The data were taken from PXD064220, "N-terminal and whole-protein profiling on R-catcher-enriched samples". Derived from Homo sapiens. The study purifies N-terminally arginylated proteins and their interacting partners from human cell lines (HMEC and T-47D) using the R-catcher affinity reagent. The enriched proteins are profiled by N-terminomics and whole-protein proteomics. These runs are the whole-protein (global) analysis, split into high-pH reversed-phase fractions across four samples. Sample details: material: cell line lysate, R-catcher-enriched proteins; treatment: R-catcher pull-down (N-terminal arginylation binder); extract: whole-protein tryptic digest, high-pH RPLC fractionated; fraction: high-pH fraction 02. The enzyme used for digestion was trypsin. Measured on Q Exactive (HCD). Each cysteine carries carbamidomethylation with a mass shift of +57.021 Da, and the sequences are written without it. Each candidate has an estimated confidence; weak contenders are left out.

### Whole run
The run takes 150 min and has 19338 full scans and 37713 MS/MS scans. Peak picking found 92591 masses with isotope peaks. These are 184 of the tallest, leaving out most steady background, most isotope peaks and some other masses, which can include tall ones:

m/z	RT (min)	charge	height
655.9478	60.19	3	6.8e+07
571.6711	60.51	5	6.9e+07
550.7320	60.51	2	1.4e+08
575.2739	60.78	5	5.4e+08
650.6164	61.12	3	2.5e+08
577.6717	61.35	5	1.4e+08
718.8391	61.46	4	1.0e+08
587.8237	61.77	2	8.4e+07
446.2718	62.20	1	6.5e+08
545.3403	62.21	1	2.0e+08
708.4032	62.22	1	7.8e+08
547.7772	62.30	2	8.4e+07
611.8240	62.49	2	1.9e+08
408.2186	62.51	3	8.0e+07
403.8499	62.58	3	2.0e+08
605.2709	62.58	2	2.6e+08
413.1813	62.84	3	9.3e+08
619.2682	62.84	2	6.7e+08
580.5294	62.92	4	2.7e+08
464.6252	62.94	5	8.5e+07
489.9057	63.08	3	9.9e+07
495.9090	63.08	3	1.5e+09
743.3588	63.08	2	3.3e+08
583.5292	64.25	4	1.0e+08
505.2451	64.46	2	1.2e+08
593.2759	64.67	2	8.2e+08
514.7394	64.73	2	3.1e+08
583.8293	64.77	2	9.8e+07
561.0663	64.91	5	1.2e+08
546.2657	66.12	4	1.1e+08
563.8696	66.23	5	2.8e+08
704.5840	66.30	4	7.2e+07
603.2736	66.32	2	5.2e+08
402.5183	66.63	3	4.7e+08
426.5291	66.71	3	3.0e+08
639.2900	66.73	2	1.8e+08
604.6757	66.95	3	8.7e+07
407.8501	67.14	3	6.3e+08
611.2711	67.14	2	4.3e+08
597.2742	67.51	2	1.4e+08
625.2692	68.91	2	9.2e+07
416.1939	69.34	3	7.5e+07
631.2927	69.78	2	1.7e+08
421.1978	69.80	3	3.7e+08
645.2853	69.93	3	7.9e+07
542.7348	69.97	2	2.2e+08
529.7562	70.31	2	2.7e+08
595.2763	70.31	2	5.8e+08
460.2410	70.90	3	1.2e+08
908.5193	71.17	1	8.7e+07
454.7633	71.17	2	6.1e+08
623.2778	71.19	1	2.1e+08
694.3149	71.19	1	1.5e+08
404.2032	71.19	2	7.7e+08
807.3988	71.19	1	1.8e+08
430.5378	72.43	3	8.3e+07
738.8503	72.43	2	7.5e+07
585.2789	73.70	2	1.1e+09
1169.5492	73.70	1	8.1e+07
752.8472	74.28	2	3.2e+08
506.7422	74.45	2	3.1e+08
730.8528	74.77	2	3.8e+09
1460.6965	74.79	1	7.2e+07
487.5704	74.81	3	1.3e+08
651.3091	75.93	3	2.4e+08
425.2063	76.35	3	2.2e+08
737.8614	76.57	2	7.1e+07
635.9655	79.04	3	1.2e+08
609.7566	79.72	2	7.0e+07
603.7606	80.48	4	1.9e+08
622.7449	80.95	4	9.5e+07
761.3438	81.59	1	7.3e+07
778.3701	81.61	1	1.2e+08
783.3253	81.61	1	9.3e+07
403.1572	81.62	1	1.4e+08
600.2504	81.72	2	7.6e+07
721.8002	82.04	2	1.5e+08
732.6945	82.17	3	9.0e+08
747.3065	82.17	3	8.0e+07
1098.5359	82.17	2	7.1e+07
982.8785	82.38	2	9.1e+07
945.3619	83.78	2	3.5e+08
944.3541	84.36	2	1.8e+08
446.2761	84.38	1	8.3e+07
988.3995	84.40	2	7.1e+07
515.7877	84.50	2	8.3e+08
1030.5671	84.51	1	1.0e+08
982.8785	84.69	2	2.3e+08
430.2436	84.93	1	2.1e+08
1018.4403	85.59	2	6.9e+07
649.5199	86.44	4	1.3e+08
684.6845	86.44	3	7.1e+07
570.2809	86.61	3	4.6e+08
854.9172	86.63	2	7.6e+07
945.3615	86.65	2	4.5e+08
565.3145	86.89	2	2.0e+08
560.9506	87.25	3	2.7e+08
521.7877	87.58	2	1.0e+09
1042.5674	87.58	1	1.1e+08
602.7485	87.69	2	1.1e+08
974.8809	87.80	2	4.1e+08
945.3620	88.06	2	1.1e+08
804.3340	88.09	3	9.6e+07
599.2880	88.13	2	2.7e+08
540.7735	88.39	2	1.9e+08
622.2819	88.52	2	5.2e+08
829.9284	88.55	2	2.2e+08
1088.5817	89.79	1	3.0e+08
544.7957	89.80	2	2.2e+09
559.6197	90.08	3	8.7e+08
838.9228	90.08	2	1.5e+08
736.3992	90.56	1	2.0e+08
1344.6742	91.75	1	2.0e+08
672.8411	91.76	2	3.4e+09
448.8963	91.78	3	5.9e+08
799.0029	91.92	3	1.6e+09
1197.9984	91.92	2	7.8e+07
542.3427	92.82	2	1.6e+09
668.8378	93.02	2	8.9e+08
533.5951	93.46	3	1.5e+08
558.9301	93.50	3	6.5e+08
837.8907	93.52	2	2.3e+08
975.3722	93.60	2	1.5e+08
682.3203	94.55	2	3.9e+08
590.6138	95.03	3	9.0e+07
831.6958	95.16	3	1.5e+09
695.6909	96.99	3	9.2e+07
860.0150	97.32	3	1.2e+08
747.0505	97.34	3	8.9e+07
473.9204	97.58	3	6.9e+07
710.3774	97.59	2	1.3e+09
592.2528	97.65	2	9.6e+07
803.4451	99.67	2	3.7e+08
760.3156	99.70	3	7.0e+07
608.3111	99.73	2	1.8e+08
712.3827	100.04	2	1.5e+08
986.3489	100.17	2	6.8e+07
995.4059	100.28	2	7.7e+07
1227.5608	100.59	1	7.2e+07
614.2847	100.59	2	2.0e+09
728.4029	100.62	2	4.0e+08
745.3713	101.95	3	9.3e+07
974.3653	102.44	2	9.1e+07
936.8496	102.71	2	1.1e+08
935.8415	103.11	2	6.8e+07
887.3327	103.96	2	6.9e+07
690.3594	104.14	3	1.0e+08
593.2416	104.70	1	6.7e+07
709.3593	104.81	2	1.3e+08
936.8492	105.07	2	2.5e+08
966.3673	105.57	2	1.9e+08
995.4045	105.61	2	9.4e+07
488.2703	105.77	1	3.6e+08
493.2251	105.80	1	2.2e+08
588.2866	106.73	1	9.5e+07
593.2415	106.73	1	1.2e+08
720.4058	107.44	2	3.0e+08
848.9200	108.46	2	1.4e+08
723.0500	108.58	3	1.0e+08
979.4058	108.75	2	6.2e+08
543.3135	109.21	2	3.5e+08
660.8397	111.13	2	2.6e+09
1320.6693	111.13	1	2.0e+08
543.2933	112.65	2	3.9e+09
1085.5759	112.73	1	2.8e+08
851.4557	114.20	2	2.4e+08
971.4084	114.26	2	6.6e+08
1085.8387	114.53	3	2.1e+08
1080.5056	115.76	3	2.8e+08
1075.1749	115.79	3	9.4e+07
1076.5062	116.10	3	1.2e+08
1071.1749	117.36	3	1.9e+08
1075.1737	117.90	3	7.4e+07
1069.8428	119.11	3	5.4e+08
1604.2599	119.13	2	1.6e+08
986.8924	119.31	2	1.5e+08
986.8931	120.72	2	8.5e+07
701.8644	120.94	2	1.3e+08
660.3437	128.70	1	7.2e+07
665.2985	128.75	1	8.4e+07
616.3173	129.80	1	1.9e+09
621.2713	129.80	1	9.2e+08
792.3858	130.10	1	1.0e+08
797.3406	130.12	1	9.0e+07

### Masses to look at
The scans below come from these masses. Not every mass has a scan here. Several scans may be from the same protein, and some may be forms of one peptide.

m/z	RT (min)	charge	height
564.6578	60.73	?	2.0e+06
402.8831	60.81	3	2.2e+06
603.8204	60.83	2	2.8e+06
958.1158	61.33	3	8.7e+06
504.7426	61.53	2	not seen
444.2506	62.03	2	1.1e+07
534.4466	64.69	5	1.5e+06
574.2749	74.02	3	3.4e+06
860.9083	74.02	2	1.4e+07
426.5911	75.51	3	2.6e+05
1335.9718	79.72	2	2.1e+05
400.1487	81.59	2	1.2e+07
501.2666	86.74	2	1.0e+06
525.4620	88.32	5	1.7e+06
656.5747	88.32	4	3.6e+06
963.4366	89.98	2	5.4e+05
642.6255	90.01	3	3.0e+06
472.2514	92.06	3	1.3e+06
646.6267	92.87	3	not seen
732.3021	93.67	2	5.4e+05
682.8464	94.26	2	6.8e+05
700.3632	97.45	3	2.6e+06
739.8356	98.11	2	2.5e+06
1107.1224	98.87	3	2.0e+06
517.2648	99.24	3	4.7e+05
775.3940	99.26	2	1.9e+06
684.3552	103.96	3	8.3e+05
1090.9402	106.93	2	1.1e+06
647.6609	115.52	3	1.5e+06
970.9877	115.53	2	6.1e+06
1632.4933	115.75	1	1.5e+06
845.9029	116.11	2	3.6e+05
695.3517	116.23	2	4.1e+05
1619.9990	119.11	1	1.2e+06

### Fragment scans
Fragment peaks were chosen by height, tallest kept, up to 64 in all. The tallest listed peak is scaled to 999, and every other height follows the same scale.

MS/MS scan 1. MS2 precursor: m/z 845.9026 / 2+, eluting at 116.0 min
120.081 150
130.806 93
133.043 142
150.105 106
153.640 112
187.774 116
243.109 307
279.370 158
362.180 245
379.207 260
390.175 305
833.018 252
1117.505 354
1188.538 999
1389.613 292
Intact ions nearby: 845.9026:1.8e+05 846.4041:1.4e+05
Putative peptide: unidentified

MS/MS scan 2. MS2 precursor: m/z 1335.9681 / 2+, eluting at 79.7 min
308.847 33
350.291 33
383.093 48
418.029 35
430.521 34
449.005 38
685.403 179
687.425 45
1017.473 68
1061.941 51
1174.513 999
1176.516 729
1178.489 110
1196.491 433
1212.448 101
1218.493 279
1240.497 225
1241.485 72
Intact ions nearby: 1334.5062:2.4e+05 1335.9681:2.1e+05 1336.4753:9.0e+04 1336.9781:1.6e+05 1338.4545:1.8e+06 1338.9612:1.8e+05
Putative peptide: unidentified

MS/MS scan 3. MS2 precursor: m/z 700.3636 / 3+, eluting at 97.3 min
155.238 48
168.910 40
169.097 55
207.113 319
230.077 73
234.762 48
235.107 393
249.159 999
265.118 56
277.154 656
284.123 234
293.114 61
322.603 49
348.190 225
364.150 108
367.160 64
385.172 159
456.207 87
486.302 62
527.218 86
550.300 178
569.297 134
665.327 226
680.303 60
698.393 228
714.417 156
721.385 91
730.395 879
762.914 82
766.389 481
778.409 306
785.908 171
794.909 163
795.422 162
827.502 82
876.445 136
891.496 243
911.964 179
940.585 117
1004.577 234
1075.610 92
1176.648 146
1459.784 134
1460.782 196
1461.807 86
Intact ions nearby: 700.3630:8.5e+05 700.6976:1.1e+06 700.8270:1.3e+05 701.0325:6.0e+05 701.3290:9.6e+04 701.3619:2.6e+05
Putative peptide: LYAYEPADTALLLDNM[Oxidation]K[Methyl]K
Match probability: 75%
Close rivals: LYAYEPADTALLLD[Methyl]NM[Oxidation]KK (5%); LYAYEPADTALLLDNM[Oxidation]KK[Methyl] (5%)
Peak labels (best match): 249.159: a2 | 730.395: y13^2 | 277.154: b2 | 235.107: int(YA) | 207.113: int(YA-CO) | 778.409: y6 | 891.496: y7 | 284.123: int(PAD) | 1004.577: y8 | 698.393: y13-CH4SO^2 | 665.327: y5 | 348.190: b3 | 1460.782: y13 isotope | 911.964: y16^2 | 550.300: y4 | 785.908: y14-H2O^2 | 794.909: y14^2 | 385.172: int(PADT) | 714.417: y6-CH4SO | 1176.648: y10 | 876.445: y15^2 | 1459.784: y13 | 940.585: y8-CH4SO | 364.150: int(AYE) | 1075.610: y9 | 721.385: y13-H2O^2 | 456.207: int(PADTA) | 762.914: y14-CH4SO^2 | 230.077: int(DN) | 486.302: y4-CH4SO | 293.114: int(YE) | 265.118: int(YE-CO) | 169.097: int(PA)

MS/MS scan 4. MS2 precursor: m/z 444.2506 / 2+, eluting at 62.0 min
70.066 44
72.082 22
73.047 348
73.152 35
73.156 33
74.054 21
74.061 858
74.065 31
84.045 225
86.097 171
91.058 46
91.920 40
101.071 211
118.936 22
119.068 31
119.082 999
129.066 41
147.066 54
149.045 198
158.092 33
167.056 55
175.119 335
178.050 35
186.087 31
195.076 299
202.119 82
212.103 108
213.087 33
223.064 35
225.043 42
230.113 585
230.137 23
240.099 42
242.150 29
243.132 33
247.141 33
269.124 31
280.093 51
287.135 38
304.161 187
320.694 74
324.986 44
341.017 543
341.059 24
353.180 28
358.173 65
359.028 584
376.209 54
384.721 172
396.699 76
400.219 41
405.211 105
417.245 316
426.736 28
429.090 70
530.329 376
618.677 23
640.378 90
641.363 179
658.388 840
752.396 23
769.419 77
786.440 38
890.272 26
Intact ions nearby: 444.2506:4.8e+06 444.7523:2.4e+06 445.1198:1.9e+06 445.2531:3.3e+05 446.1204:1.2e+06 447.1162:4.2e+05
Putative peptide: TQQLLER
Match probability: 99%
Peak labels: 74.061: a1 | 658.388: y5 | 230.113: b2 | 530.329: y4 | 175.119: y1 | 417.245: y3 | 84.045: imm E-H2O | 101.071: imm Q | 304.161: y2 | 641.363: y5-NH3 | 384.721: y6-H2O^2 | 86.097: imm L/I | 212.103: b2-H2O | 640.378: y5-H2O | 202.119: a2 | 769.419: y6-NH3 | 320.694: y5-H2O^2 | 358.173: b3 | 400.219: y3-NH3 | 287.135: y2-NH3 | 786.440: y6 | 213.087: b2-NH3 | 243.132: int(LE) | 158.092: y1-NH3 | 242.150: int(QL)

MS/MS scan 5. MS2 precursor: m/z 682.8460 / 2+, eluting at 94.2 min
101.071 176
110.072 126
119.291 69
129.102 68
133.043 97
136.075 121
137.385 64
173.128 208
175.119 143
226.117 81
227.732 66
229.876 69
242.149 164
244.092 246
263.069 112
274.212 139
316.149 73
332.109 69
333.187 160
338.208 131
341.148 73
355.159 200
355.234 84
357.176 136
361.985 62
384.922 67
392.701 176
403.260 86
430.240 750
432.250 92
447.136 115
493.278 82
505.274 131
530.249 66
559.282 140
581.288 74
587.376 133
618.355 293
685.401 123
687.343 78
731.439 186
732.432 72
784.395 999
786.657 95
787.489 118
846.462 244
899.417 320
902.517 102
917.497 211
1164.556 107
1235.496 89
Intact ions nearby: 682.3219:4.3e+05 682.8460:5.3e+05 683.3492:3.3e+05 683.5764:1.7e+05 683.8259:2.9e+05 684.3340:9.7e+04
Putative peptide: [Gln->pyro-Glu]-QLLQDPQEPSAR
Match probability: 99%
Peak labels: 784.395: y7 | 430.240: y4 | 899.417: y8 | 355.159: int(PQE) | 392.701: y7^2 | 101.071: imm Q | 333.187: y3 | 175.119: y1 | 559.282: y5 | 357.176: int(LQD) | 338.208: b3 | 355.234: int(LLQ) | 687.343: y6 | 581.288: b5

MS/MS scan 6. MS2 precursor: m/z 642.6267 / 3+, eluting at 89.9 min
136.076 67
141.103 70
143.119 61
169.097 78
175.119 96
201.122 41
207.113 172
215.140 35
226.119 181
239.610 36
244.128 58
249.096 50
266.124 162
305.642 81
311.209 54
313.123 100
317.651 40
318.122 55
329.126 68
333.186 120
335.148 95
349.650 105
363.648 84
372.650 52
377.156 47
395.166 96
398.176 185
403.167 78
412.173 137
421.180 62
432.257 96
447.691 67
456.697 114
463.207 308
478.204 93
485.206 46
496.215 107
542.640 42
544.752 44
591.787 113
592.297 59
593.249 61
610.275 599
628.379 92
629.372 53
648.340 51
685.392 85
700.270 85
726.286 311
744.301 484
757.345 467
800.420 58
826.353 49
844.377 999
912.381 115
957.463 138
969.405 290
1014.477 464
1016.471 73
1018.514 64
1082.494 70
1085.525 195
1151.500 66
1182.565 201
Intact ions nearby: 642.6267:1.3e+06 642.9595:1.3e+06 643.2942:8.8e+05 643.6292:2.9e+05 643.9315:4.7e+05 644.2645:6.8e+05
Putative peptide: HQETM[Oxidation]TPAGLSFFQCR
Match probability: 99%
Peak labels: 844.377: y6 | 610.275: y4 | 744.301: b6 | 757.345: y5 | 1014.477: y8 | 726.286: b6-H2O | 463.207: y3 | 969.405: b9 | 1182.565: y10 | 1085.525: y9 | 226.119: int(PAG) | 266.124: b2 | 957.463: y7 | 412.173: b7-H2O^2 | 912.381: b8 | 456.697: b8^2 | 591.787: y10^2 | 496.215: b4 | 313.123: b5-H2O^2 | 175.119: y1 | 395.166: b3 | 335.148: y2 | 478.204: b4-H2O | 363.648: b6-H2O^2 | 305.642: y4^2 | 169.097: int(PA) | 1082.494: b10 | 141.103: int(PA-CO) | 447.691: b8-H2O^2 | 1151.500: b11-H2O | 421.180: b7^2 | 593.249: y4-NH3 | 318.122: y2-NH3 | 372.650: b6^2 | 249.096: b2-NH3 | 826.353: y6-H2O | 377.156: b3-H2O | 485.206: b9^2 | 201.122: int(LS) | 239.610: b4-H2O^2

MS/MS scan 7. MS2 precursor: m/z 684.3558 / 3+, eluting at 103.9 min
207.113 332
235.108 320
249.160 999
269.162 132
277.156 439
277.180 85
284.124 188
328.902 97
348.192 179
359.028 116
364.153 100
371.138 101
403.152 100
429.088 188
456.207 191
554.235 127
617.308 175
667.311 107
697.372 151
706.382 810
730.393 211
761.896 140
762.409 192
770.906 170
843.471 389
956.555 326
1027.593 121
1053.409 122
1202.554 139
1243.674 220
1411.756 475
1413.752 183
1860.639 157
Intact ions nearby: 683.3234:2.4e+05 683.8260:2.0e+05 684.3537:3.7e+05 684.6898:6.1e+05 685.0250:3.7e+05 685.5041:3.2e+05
Putative peptide: LYAYEPADTALLLD[Dehydrated]NMKK
Match probability: 85%
Close rivals: another sequence or form (15%)
Peak labels: 249.160: a2 | 706.382: y13^2 | 1411.756: y13 | 277.156: b2 | 843.471: y7 | 207.113: int(YA-CO) | 956.555: y8 | 235.108: int(YA) | 1243.674: y11 | 730.393: y6 | 456.207: int(PADTA) | 284.124: int(PAD) | 348.192: b3 | 617.308: y5 | 770.906: y14^2 | 697.372: y13-H2O^2 | 761.896: y14-H2O^2 | 1027.593: y9 | 364.153: int(AYE)

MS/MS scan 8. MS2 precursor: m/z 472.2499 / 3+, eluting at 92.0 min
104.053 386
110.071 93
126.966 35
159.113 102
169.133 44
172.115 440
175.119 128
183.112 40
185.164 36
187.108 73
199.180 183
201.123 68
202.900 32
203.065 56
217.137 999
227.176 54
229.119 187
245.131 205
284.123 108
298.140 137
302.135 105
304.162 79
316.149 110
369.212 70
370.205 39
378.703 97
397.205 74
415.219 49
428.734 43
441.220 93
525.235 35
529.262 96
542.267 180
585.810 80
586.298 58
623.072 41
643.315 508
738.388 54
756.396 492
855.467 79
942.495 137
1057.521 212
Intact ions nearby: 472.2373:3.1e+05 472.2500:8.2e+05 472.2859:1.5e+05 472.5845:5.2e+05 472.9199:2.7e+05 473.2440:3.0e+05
Putative peptide: MLLDSVLTTHER
Match probability: 99%
Peak labels: 217.137: a2 | 643.315: y5 | 756.396: y6 | 104.053: imm M | 1057.521: y9 | 245.131: b2 | 229.119: int(LD) | 199.180: int(LL-CO) | 542.267: y4 | 298.140: int(LDS-H2O) | 942.495: y8 | 175.119: y1 | 316.149: int(LDS) | 284.123: int(DSV-H2O) | 302.135: int(DSV) | 159.113: int(SV-CO) | 378.703: y6^2 | 529.262: y9^2 | 110.071: imm H | 441.220: y3 | 585.810: y10^2 | 855.467: y7 | 304.162: y2 | 187.108: int(SV) | 201.123: int(LD-CO) | 203.065: int(DS) | 227.176: int(LL) | 738.388: y6-H2O | 415.219: int(LDSV) | 525.235: y4-NH3

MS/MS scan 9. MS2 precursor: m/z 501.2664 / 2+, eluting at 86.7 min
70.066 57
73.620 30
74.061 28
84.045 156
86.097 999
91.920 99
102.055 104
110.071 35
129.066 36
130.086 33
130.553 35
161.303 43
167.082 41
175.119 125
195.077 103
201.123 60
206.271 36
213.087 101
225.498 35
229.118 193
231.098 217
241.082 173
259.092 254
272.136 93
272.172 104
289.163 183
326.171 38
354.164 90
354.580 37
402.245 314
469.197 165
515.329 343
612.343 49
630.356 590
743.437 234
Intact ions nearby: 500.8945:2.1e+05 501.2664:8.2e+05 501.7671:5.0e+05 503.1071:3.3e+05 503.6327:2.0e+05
Putative peptide: EEIDLLNR
Match probability: 99%
Peak labels: 86.097: imm L/I | 630.356: y5 | 515.329: y4 | 402.245: y3 | 259.092: b2 | 743.437: y6 | 231.098: a2 | 229.118: int(ID) | 289.163: y2 | 241.082: b2-H2O | 469.197: b4-H2O | 84.045: imm E-H2O | 175.119: y1 | 102.055: a1 | 272.136: y2-NH3 | 354.164: b3-H2O | 201.123: int(ID-CO) | 612.343: y5-H2O

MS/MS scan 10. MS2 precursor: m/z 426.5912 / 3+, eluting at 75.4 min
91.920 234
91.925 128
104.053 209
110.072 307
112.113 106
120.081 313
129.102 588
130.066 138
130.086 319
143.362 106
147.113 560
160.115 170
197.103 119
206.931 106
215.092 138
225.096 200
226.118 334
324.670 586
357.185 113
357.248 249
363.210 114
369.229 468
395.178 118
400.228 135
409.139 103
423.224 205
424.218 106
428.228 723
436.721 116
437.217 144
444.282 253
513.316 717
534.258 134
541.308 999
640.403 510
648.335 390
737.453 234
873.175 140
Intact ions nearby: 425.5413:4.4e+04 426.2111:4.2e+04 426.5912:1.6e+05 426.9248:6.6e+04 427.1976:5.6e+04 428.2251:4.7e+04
Putative peptide: REAALPPVSPLK
Match probability: 99%
Peak labels: 541.308: b5 | 428.228: b4 | 513.316: a5 | 129.102: y1-H2O | 147.113: y1 | 640.403: y6 | 369.229: y7^2 | 130.086: y1-NH3 | 444.282: y4 | 357.248: y3 | 737.453: y7 | 400.228: a4 | 357.185: b3

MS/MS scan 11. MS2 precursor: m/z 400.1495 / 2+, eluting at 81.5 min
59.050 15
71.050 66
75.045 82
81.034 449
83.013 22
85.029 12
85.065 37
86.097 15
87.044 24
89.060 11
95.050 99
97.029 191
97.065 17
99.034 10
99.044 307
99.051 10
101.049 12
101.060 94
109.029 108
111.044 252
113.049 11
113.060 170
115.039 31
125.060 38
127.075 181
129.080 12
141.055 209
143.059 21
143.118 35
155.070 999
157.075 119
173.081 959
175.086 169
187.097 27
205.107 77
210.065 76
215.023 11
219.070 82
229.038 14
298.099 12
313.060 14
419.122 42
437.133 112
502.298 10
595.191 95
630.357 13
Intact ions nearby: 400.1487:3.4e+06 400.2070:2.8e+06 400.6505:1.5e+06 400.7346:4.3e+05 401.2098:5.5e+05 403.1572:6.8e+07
Putative peptide: not identified

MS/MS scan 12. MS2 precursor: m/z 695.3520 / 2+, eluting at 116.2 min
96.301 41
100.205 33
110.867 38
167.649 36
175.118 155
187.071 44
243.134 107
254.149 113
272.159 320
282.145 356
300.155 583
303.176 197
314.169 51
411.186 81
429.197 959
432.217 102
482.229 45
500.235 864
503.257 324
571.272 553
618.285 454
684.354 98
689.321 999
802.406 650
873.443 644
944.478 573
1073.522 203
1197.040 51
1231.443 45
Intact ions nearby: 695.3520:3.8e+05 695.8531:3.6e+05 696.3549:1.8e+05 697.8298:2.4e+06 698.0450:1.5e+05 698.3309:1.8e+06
Putative peptide: SSLQTAIADAEQR
Match probability: 99%
Peak labels: 689.321: y6 | 500.235: b5-NH3 | 802.406: y7 | 873.443: y8 | 300.155: int(IAD) | 571.272: b6-NH3 | 618.285: y5 | 503.257: y4 | 303.176: y2 | 175.118: y1 | 432.217: y3 | 684.354: b7-NH3 | 187.071: int(AD)

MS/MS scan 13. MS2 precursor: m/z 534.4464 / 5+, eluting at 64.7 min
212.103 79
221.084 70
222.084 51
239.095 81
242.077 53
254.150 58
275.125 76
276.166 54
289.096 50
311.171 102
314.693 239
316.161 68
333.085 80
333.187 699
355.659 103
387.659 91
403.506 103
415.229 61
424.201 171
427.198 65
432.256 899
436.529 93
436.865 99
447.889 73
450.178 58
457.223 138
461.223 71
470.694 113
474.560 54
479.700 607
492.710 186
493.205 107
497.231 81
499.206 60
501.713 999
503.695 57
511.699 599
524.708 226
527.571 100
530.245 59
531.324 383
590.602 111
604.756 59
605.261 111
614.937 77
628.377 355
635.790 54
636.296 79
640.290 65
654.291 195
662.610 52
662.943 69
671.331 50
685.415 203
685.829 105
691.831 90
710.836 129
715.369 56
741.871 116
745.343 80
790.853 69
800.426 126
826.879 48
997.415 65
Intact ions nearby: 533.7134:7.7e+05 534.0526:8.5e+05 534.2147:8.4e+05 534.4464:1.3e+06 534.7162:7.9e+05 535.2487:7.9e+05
Putative peptide: no confident match

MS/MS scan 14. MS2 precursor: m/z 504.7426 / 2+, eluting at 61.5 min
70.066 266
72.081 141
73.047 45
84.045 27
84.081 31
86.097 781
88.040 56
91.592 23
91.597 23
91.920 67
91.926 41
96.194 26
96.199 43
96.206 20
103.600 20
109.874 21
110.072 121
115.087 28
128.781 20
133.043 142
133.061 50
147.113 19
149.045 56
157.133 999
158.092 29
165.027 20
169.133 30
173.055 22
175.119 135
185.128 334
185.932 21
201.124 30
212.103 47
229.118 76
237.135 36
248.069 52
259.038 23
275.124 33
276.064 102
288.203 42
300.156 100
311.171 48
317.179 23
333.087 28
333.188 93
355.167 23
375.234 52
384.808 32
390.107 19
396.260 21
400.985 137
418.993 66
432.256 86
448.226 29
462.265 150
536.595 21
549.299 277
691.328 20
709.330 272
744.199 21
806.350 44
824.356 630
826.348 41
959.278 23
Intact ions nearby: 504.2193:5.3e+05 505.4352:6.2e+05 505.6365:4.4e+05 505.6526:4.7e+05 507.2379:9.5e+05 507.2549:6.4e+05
Putative peptide: ALDCSSSIR
Match probability: 99%
Peak labels: 157.133: a2 | 86.097: imm L/I | 824.356: y7 | 185.128: b2 | 549.299: y5 | 709.330: y6 | 462.265: y4 | 133.043: imm C(cam) | 175.119: y1 | 276.064: int(DC) | 300.156: b3 | 229.118: int(LD) | 88.040: imm D | 248.069: int(CS) | 375.234: y3 | 806.350: y7-H2O | 288.203: y2 | 201.124: int(SI) | 158.092: y1-NH3 | 355.167: y6^2

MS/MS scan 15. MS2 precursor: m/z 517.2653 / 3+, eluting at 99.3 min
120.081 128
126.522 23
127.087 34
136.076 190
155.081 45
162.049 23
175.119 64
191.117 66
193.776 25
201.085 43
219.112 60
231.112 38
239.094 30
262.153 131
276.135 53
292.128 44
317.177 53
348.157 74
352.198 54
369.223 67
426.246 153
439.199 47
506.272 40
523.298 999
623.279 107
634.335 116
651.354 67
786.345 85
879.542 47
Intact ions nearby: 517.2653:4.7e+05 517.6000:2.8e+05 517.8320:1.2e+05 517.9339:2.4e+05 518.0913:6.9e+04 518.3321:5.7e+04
Putative peptide: FAEFQYLQPGPPR
Match probability: 99%
Peak labels: 523.298: y5 | 136.076: imm Y | 426.246: y4 | 262.153: y5^2 | 120.081: imm F | 634.335: y6-NH3 | 623.279: b5 | 786.345: b6 | 348.157: b3 | 369.223: y3 | 651.354: y6 | 191.117: a2 | 175.119: y1 | 219.112: b2 | 352.198: y3-NH3 | 276.135: int(FQ) | 439.199: int(FQY) | 155.081: int(PG) | 292.128: int(QY) | 201.085: int(AE) | 506.272: y5-NH3 | 127.087: int(PG-CO)

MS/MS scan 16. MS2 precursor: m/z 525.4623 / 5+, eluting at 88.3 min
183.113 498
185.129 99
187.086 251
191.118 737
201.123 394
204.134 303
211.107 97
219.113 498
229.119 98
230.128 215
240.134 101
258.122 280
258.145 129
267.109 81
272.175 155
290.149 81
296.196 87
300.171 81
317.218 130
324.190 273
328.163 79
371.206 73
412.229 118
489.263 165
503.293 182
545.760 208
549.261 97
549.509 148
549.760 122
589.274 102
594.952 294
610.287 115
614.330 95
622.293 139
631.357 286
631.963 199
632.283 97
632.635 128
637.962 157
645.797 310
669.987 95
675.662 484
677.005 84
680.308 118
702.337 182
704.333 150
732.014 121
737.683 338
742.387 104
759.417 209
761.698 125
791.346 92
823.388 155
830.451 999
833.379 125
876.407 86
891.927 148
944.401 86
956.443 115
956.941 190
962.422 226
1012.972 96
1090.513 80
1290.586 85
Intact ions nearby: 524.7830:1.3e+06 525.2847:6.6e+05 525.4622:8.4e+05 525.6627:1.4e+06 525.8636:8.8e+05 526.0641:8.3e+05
Putative peptide: EVLAWLEHNQLAEKEEYEHQK
Match probability: 99%
Peak labels: 675.662: y16^3 | 201.123: a2 | 737.683: y17^3 | 645.797: y10^2 | 594.952: y14^3 | 324.190: b3-H2O | 962.422: y7 | 545.760: y8^2 | 956.941: y15^2 isotope | 702.337: y11^2 | 637.962: y15^3 | 823.388: y13^2 | 704.333: y5 | 891.927: y14^2 | 258.145: y2-NH3 | 833.379: y6 | 412.229: y3 | 956.443: y15^2 | 610.287: y9^2 | 229.119: b2 | 211.107: b2-H2O | 549.261: y13^3 | 1012.972: y16^2 | 944.401: y7-H2O | 1290.586: y10 | 1090.513: y8 | 371.206: int(LAW)

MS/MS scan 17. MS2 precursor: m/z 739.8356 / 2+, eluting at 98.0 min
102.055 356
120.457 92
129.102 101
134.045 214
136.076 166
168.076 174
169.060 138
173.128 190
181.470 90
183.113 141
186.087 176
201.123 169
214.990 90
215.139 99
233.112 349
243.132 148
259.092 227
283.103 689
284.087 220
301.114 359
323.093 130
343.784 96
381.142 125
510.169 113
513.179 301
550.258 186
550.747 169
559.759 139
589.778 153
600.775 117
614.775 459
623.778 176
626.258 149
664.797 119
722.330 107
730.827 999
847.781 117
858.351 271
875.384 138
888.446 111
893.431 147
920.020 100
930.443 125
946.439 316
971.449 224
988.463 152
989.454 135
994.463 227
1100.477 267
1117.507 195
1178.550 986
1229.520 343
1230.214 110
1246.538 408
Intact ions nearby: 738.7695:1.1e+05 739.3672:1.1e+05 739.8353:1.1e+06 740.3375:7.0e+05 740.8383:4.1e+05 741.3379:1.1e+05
Putative peptide: QGDPSTGPIIEEVD with a sodium ion in place of a proton (+21.982 Da); the site is not settled
Match probability: 90%
Peak labels: 730.827: p-H2O^2 | 1178.550: y11 | 283.103: b3-H2O | 1246.538: b12 | 301.114: b3 | 102.055: imm E | 233.112: y2 | 1229.520: b12-NH3 | 513.179: y4 | 1100.477: b11-NH3 | 994.463: y9 | 284.087: b3-NH3 | 134.045: y1 | 1117.507: b11 | 186.087: b2 | 168.076: b2-H2O | 626.258: y5 | 893.431: y8 | 169.060: b2-NH3 | 381.142: b4-NH3

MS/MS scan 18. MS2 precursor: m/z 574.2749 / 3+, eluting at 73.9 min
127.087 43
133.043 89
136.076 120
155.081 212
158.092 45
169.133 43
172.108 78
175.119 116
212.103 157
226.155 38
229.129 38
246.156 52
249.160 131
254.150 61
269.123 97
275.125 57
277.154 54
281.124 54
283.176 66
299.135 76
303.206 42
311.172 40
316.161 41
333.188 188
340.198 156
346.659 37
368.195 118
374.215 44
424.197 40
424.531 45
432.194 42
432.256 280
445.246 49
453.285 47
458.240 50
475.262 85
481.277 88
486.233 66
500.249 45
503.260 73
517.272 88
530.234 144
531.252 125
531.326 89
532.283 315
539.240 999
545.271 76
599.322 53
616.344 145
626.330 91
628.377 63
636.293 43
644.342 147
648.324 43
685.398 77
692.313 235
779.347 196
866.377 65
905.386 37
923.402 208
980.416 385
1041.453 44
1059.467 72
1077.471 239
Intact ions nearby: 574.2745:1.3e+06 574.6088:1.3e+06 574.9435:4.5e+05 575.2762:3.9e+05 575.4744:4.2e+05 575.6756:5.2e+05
Putative peptide: LYGGPGVPGGSSCGTQAR
Match probability: 99%
Peak labels: 539.240: y11^2 | 980.416: y10 | 532.283: y5 | 1077.471: y11 | 692.313: y6 | 155.081: int(GP) | 923.402: y9 | 779.347: y7 | 212.103: int(GGP) | 644.342: b7 | 616.344: a7 | 530.234: y11-H2O^2 | 249.160: a2 | 136.076: imm Y | 175.119: y1 | 269.123: int(GGPG) | 626.330: b7-H2O | 133.043: imm C(cam) | 475.262: y4 | 299.135: int(PGGS) | 545.271: b6 | 1059.467: y11-H2O | 866.377: y8 | 254.150: int(PGV) | 277.154: b2 | 246.156: y2 | 158.092: y1-NH3 | 374.215: y3 | 127.087: int(GP-CO) | 316.161: b3-H2O | 311.172: int(GPGV) | 229.129: y2-NH3 | 346.659: y6^2 | 905.386: y9-H2O

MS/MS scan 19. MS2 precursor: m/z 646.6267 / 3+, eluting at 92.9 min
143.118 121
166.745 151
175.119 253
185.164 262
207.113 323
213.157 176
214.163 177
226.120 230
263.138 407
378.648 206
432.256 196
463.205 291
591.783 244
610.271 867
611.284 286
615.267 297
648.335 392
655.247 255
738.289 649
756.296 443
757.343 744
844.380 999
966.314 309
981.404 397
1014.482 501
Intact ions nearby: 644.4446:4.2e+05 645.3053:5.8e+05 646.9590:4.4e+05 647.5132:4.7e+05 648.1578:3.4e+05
Against scan 6, the neutral mass is about 12.00 Da heavier. Shared peaks include that scan's y1, y3, y4, y5, y6, y8 and y10^2. Moved by the same mass, divided by the ion's charge: scan 6's b6 to 756.296, b6^2 to 378.648, b9 to 981.404.
Putative peptide: [Formyl]-HQETMTPAGLSFFQCR
Match probability: 80%
Close rivals: HQET[Formyl]MTPAGLSFFQCR (5%); another sequence or form (15%)
Peak labels (best match): 844.380: y6 | 610.271: y4 | 757.343: y5 | 738.289: b6-H2O | 1014.482: y8 | 756.296: b6 | 981.404: b9 | 463.205: y3 | 655.247: b5 | 175.119: y1 | 591.783: y10^2 | 226.120: int(PAG) | 378.648: b6^2

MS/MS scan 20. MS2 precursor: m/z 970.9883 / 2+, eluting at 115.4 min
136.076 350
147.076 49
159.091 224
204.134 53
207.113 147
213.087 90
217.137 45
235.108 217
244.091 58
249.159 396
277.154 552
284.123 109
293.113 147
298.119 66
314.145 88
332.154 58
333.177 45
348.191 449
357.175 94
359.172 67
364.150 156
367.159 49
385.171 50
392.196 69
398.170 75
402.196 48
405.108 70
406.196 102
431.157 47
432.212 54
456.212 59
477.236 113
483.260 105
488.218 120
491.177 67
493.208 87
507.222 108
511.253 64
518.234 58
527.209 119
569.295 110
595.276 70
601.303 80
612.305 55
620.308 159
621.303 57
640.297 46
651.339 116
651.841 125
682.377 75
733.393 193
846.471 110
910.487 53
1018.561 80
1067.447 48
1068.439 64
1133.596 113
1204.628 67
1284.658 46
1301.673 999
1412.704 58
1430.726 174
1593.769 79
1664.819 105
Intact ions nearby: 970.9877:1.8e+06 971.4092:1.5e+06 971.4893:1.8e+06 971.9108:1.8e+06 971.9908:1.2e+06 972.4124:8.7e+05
Relative to scan 7, this peptide measures about 110.08 Da lighter. Shared peaks include scan 7's b2 and b3. Moved by the same mass: scan 7's y5 to 507.222 (y4 here), y6 to 620.308 (y5 here), y7 to 733.393 (y6 here), y8 to 846.471 (y7 here), y11 to 1133.596 (y10 here).
Putative peptide: LYAYEPADTALLLDNMK
Match probability: 99%
Peak labels: 1301.673: y12 | 277.154: b2 | 348.191: b3 | 249.159: a2 | 136.076: imm Y | 235.108: int(YA) | 733.393: y6 | 1430.726: y13 | 620.308: y5 | 364.150: int(AYE) | 293.113: int(YE) | 207.113: int(YA-CO) | 651.841: y12^2 isotope | 527.209: int(YAYE) | 651.339: y12^2 | 1133.596: y10 | 846.471: y7 | 569.295: int(PADTAL) | 284.123: int(PAD) | 507.222: y4 | 1664.819: y15 | 483.260: a4 | 1018.561: y9 | 1593.769: y14 | 398.170: int(YAY) | 392.196: y3 | 1204.628: y11 | 511.253: b4 | 456.212: int(PADTA) | 1412.704: y13-H2O | 612.305: a5 | 385.171: int(PADT) | 640.297: b5 | 1284.658: y12-NH3

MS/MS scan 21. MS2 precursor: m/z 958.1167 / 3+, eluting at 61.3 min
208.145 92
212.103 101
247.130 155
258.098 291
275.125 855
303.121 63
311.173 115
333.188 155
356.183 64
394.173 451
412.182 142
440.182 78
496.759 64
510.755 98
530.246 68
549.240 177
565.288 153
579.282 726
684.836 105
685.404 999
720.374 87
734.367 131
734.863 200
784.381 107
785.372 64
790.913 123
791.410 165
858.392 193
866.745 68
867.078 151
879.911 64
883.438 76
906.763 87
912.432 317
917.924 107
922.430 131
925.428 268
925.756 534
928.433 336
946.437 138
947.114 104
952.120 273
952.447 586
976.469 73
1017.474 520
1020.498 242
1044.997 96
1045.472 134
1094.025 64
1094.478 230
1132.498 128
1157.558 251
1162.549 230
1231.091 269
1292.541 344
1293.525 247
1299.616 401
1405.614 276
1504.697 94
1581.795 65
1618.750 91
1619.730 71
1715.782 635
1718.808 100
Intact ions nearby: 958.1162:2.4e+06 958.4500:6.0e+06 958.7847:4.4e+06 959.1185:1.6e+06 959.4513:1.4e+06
Putative peptide: no reliable match

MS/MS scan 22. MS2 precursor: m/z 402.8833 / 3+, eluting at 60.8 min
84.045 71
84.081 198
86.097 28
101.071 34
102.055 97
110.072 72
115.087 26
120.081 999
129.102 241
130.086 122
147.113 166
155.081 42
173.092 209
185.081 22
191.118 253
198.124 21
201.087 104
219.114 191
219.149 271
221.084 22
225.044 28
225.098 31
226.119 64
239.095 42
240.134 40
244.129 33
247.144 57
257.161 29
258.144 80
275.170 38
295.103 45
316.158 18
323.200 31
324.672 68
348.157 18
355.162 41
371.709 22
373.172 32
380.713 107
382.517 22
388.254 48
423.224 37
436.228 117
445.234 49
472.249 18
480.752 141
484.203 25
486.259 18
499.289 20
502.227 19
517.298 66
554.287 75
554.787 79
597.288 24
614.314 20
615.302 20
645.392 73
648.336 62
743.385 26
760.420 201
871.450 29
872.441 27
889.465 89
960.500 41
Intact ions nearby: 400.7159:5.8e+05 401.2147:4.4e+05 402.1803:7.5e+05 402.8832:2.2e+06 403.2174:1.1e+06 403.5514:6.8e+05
Putative peptide: VFAEN[Deamidated]KEIQK
Match probability: 99%
Peak labels: 120.081: imm F | 219.149: a2 | 191.118: int(FA-CO) | 129.102: y1-H2O | 173.092: int(AE-CO) | 760.420: y6 | 84.081: imm K-NH3 | 219.114: int(FA) | 147.113: y1 | 480.752: y8^2 | 130.086: y1-NH3 | 436.228: y7-H2O^2 | 380.713: y6^2 | 201.087: int(AE) | 102.055: imm E | 889.465: y7 | 258.144: y2-NH3 | 554.787: y9^2 isotope | 554.287: y9^2 | 645.392: y5 | 84.045: imm E-H2O | 517.298: y4 | 247.144: b2 | 445.234: y7^2 | 388.254: y3 | 355.162: int(EN[Deamidated]K-H2O) | 960.500: y8 | 275.170: y2 | 101.071: imm Q | 244.129: int(N[Deamidated]K) | 373.172: int(EN[Deamidated]K) | 323.200: y5^2 | 871.450: y7-H2O | 257.161: y2-H2O | 86.097: imm L/I | 872.441: y7-NH3 | 371.709: y6-H2O^2 | 499.289: y4-H2O | 348.157: int(FAE)

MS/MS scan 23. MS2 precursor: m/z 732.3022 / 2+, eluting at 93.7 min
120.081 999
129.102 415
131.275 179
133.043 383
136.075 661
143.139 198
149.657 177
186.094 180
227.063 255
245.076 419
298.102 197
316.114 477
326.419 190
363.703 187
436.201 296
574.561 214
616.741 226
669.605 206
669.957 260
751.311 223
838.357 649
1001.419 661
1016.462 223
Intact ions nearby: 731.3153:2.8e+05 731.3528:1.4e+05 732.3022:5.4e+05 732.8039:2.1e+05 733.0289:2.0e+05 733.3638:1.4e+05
Putative peptide: EDAFYSWESSKD
Match probability: 99%
Peak labels: 120.081: imm F | 136.075: imm Y | 1001.419: y8 | 838.357: y7 | 316.114: b3 | 245.076: b2 | 436.201: y4 | 227.063: b2-H2O | 298.102: b3-H2O

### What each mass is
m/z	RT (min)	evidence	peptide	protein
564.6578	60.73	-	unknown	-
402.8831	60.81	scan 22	VFAEN[Deamidated]KEIQK	AGR2
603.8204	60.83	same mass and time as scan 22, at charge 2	VFAEN[Deamidated]KEIQK	AGR2
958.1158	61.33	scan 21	unknown	-
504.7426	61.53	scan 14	ALDCSSSIR	MTA2
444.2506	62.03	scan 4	TQQLLER	MRPL38
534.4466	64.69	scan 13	unknown	-
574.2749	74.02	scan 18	LYGGPGVPGGSSCGTQAR	HSPA6
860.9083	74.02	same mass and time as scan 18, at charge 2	LYGGPGVPGGSSCGTQAR	HSPA6
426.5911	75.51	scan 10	REAALPPVSPLK	EIF4G1
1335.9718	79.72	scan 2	unknown	-
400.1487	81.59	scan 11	unknown	-
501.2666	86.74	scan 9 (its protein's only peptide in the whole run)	EEIDLLNR	PAWR (rests on one peptide)
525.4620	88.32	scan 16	EVLAWLEHNQLAEKEEYEHQK	HSPA6
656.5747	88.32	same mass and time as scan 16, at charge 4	EVLAWLEHNQLAEKEEYEHQK	HSPA6
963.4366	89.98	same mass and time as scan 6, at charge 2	HQETM[Oxidation]TPAGLSFFQCR	MRPL38
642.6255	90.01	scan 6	HQETM[Oxidation]TPAGLSFFQCR	MRPL38
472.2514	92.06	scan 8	MLLDSVLTTHER	MRPL48
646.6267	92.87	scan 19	[Formyl]-HQETMTPAGLSFFQCR (site uncertain)	MRPL38
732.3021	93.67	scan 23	EDAFYSWESSKD	EIF4G1
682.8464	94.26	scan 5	[Gln->pyro-Glu]-QLLQDPQEPSAR	MRM1
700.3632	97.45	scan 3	LYAYEPADTALLLDNM[Oxidation]K[Methyl]K (site uncertain)	AGR2
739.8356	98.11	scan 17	QGDPSTGPIIEEVD with a sodium ion in place of a proton (+21.982 Da) (unlocalised)	HSPA6
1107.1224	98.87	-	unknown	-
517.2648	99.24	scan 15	FAEFQYLQPGPPR	CCAR2
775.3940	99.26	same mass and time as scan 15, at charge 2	FAEFQYLQPGPPR	CCAR2
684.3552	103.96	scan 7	LYAYEPADTALLLD[Dehydrated]NMKK	AGR2
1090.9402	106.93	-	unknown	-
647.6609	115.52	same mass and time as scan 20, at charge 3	LYAYEPADTALLLDNMK	AGR2
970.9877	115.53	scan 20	LYAYEPADTALLLDNMK	AGR2
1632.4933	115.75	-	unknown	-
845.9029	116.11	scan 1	unknown	-
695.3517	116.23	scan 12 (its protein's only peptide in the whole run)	SSLQTAIADAEQR	KRT75 (or a close relative), a contaminant (rests on one peptide)
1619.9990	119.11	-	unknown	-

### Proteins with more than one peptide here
- Scans 3, 7, 20 and 22: 3 peptides of Anterior gradient protein 2 homolog (AGR2, O95994). These scans cover residues 90-99 and 149-166 of its 175 residues.
- Scans 4, 6 and 19: 2 peptides of Large ribosomal subunit protein mL38 (MRPL38, Q96DV4). These scans cover residues 100-106 and 307-322 of its 380 residues.
- Scans 10 and 23: 2 peptides of Eukaryotic translation initiation factor 4 gamma 1 (EIF4G1, Q04637). These scans cover residues 1223-1234 and 1557-1568 of its 1599 residues.
- Scans 16, 17 and 18: 3 peptides of Heat shock 70 kDa protein 6 (HSPA6, P17066). These scans cover residues 578-598 and 612-643 of its 643 residues.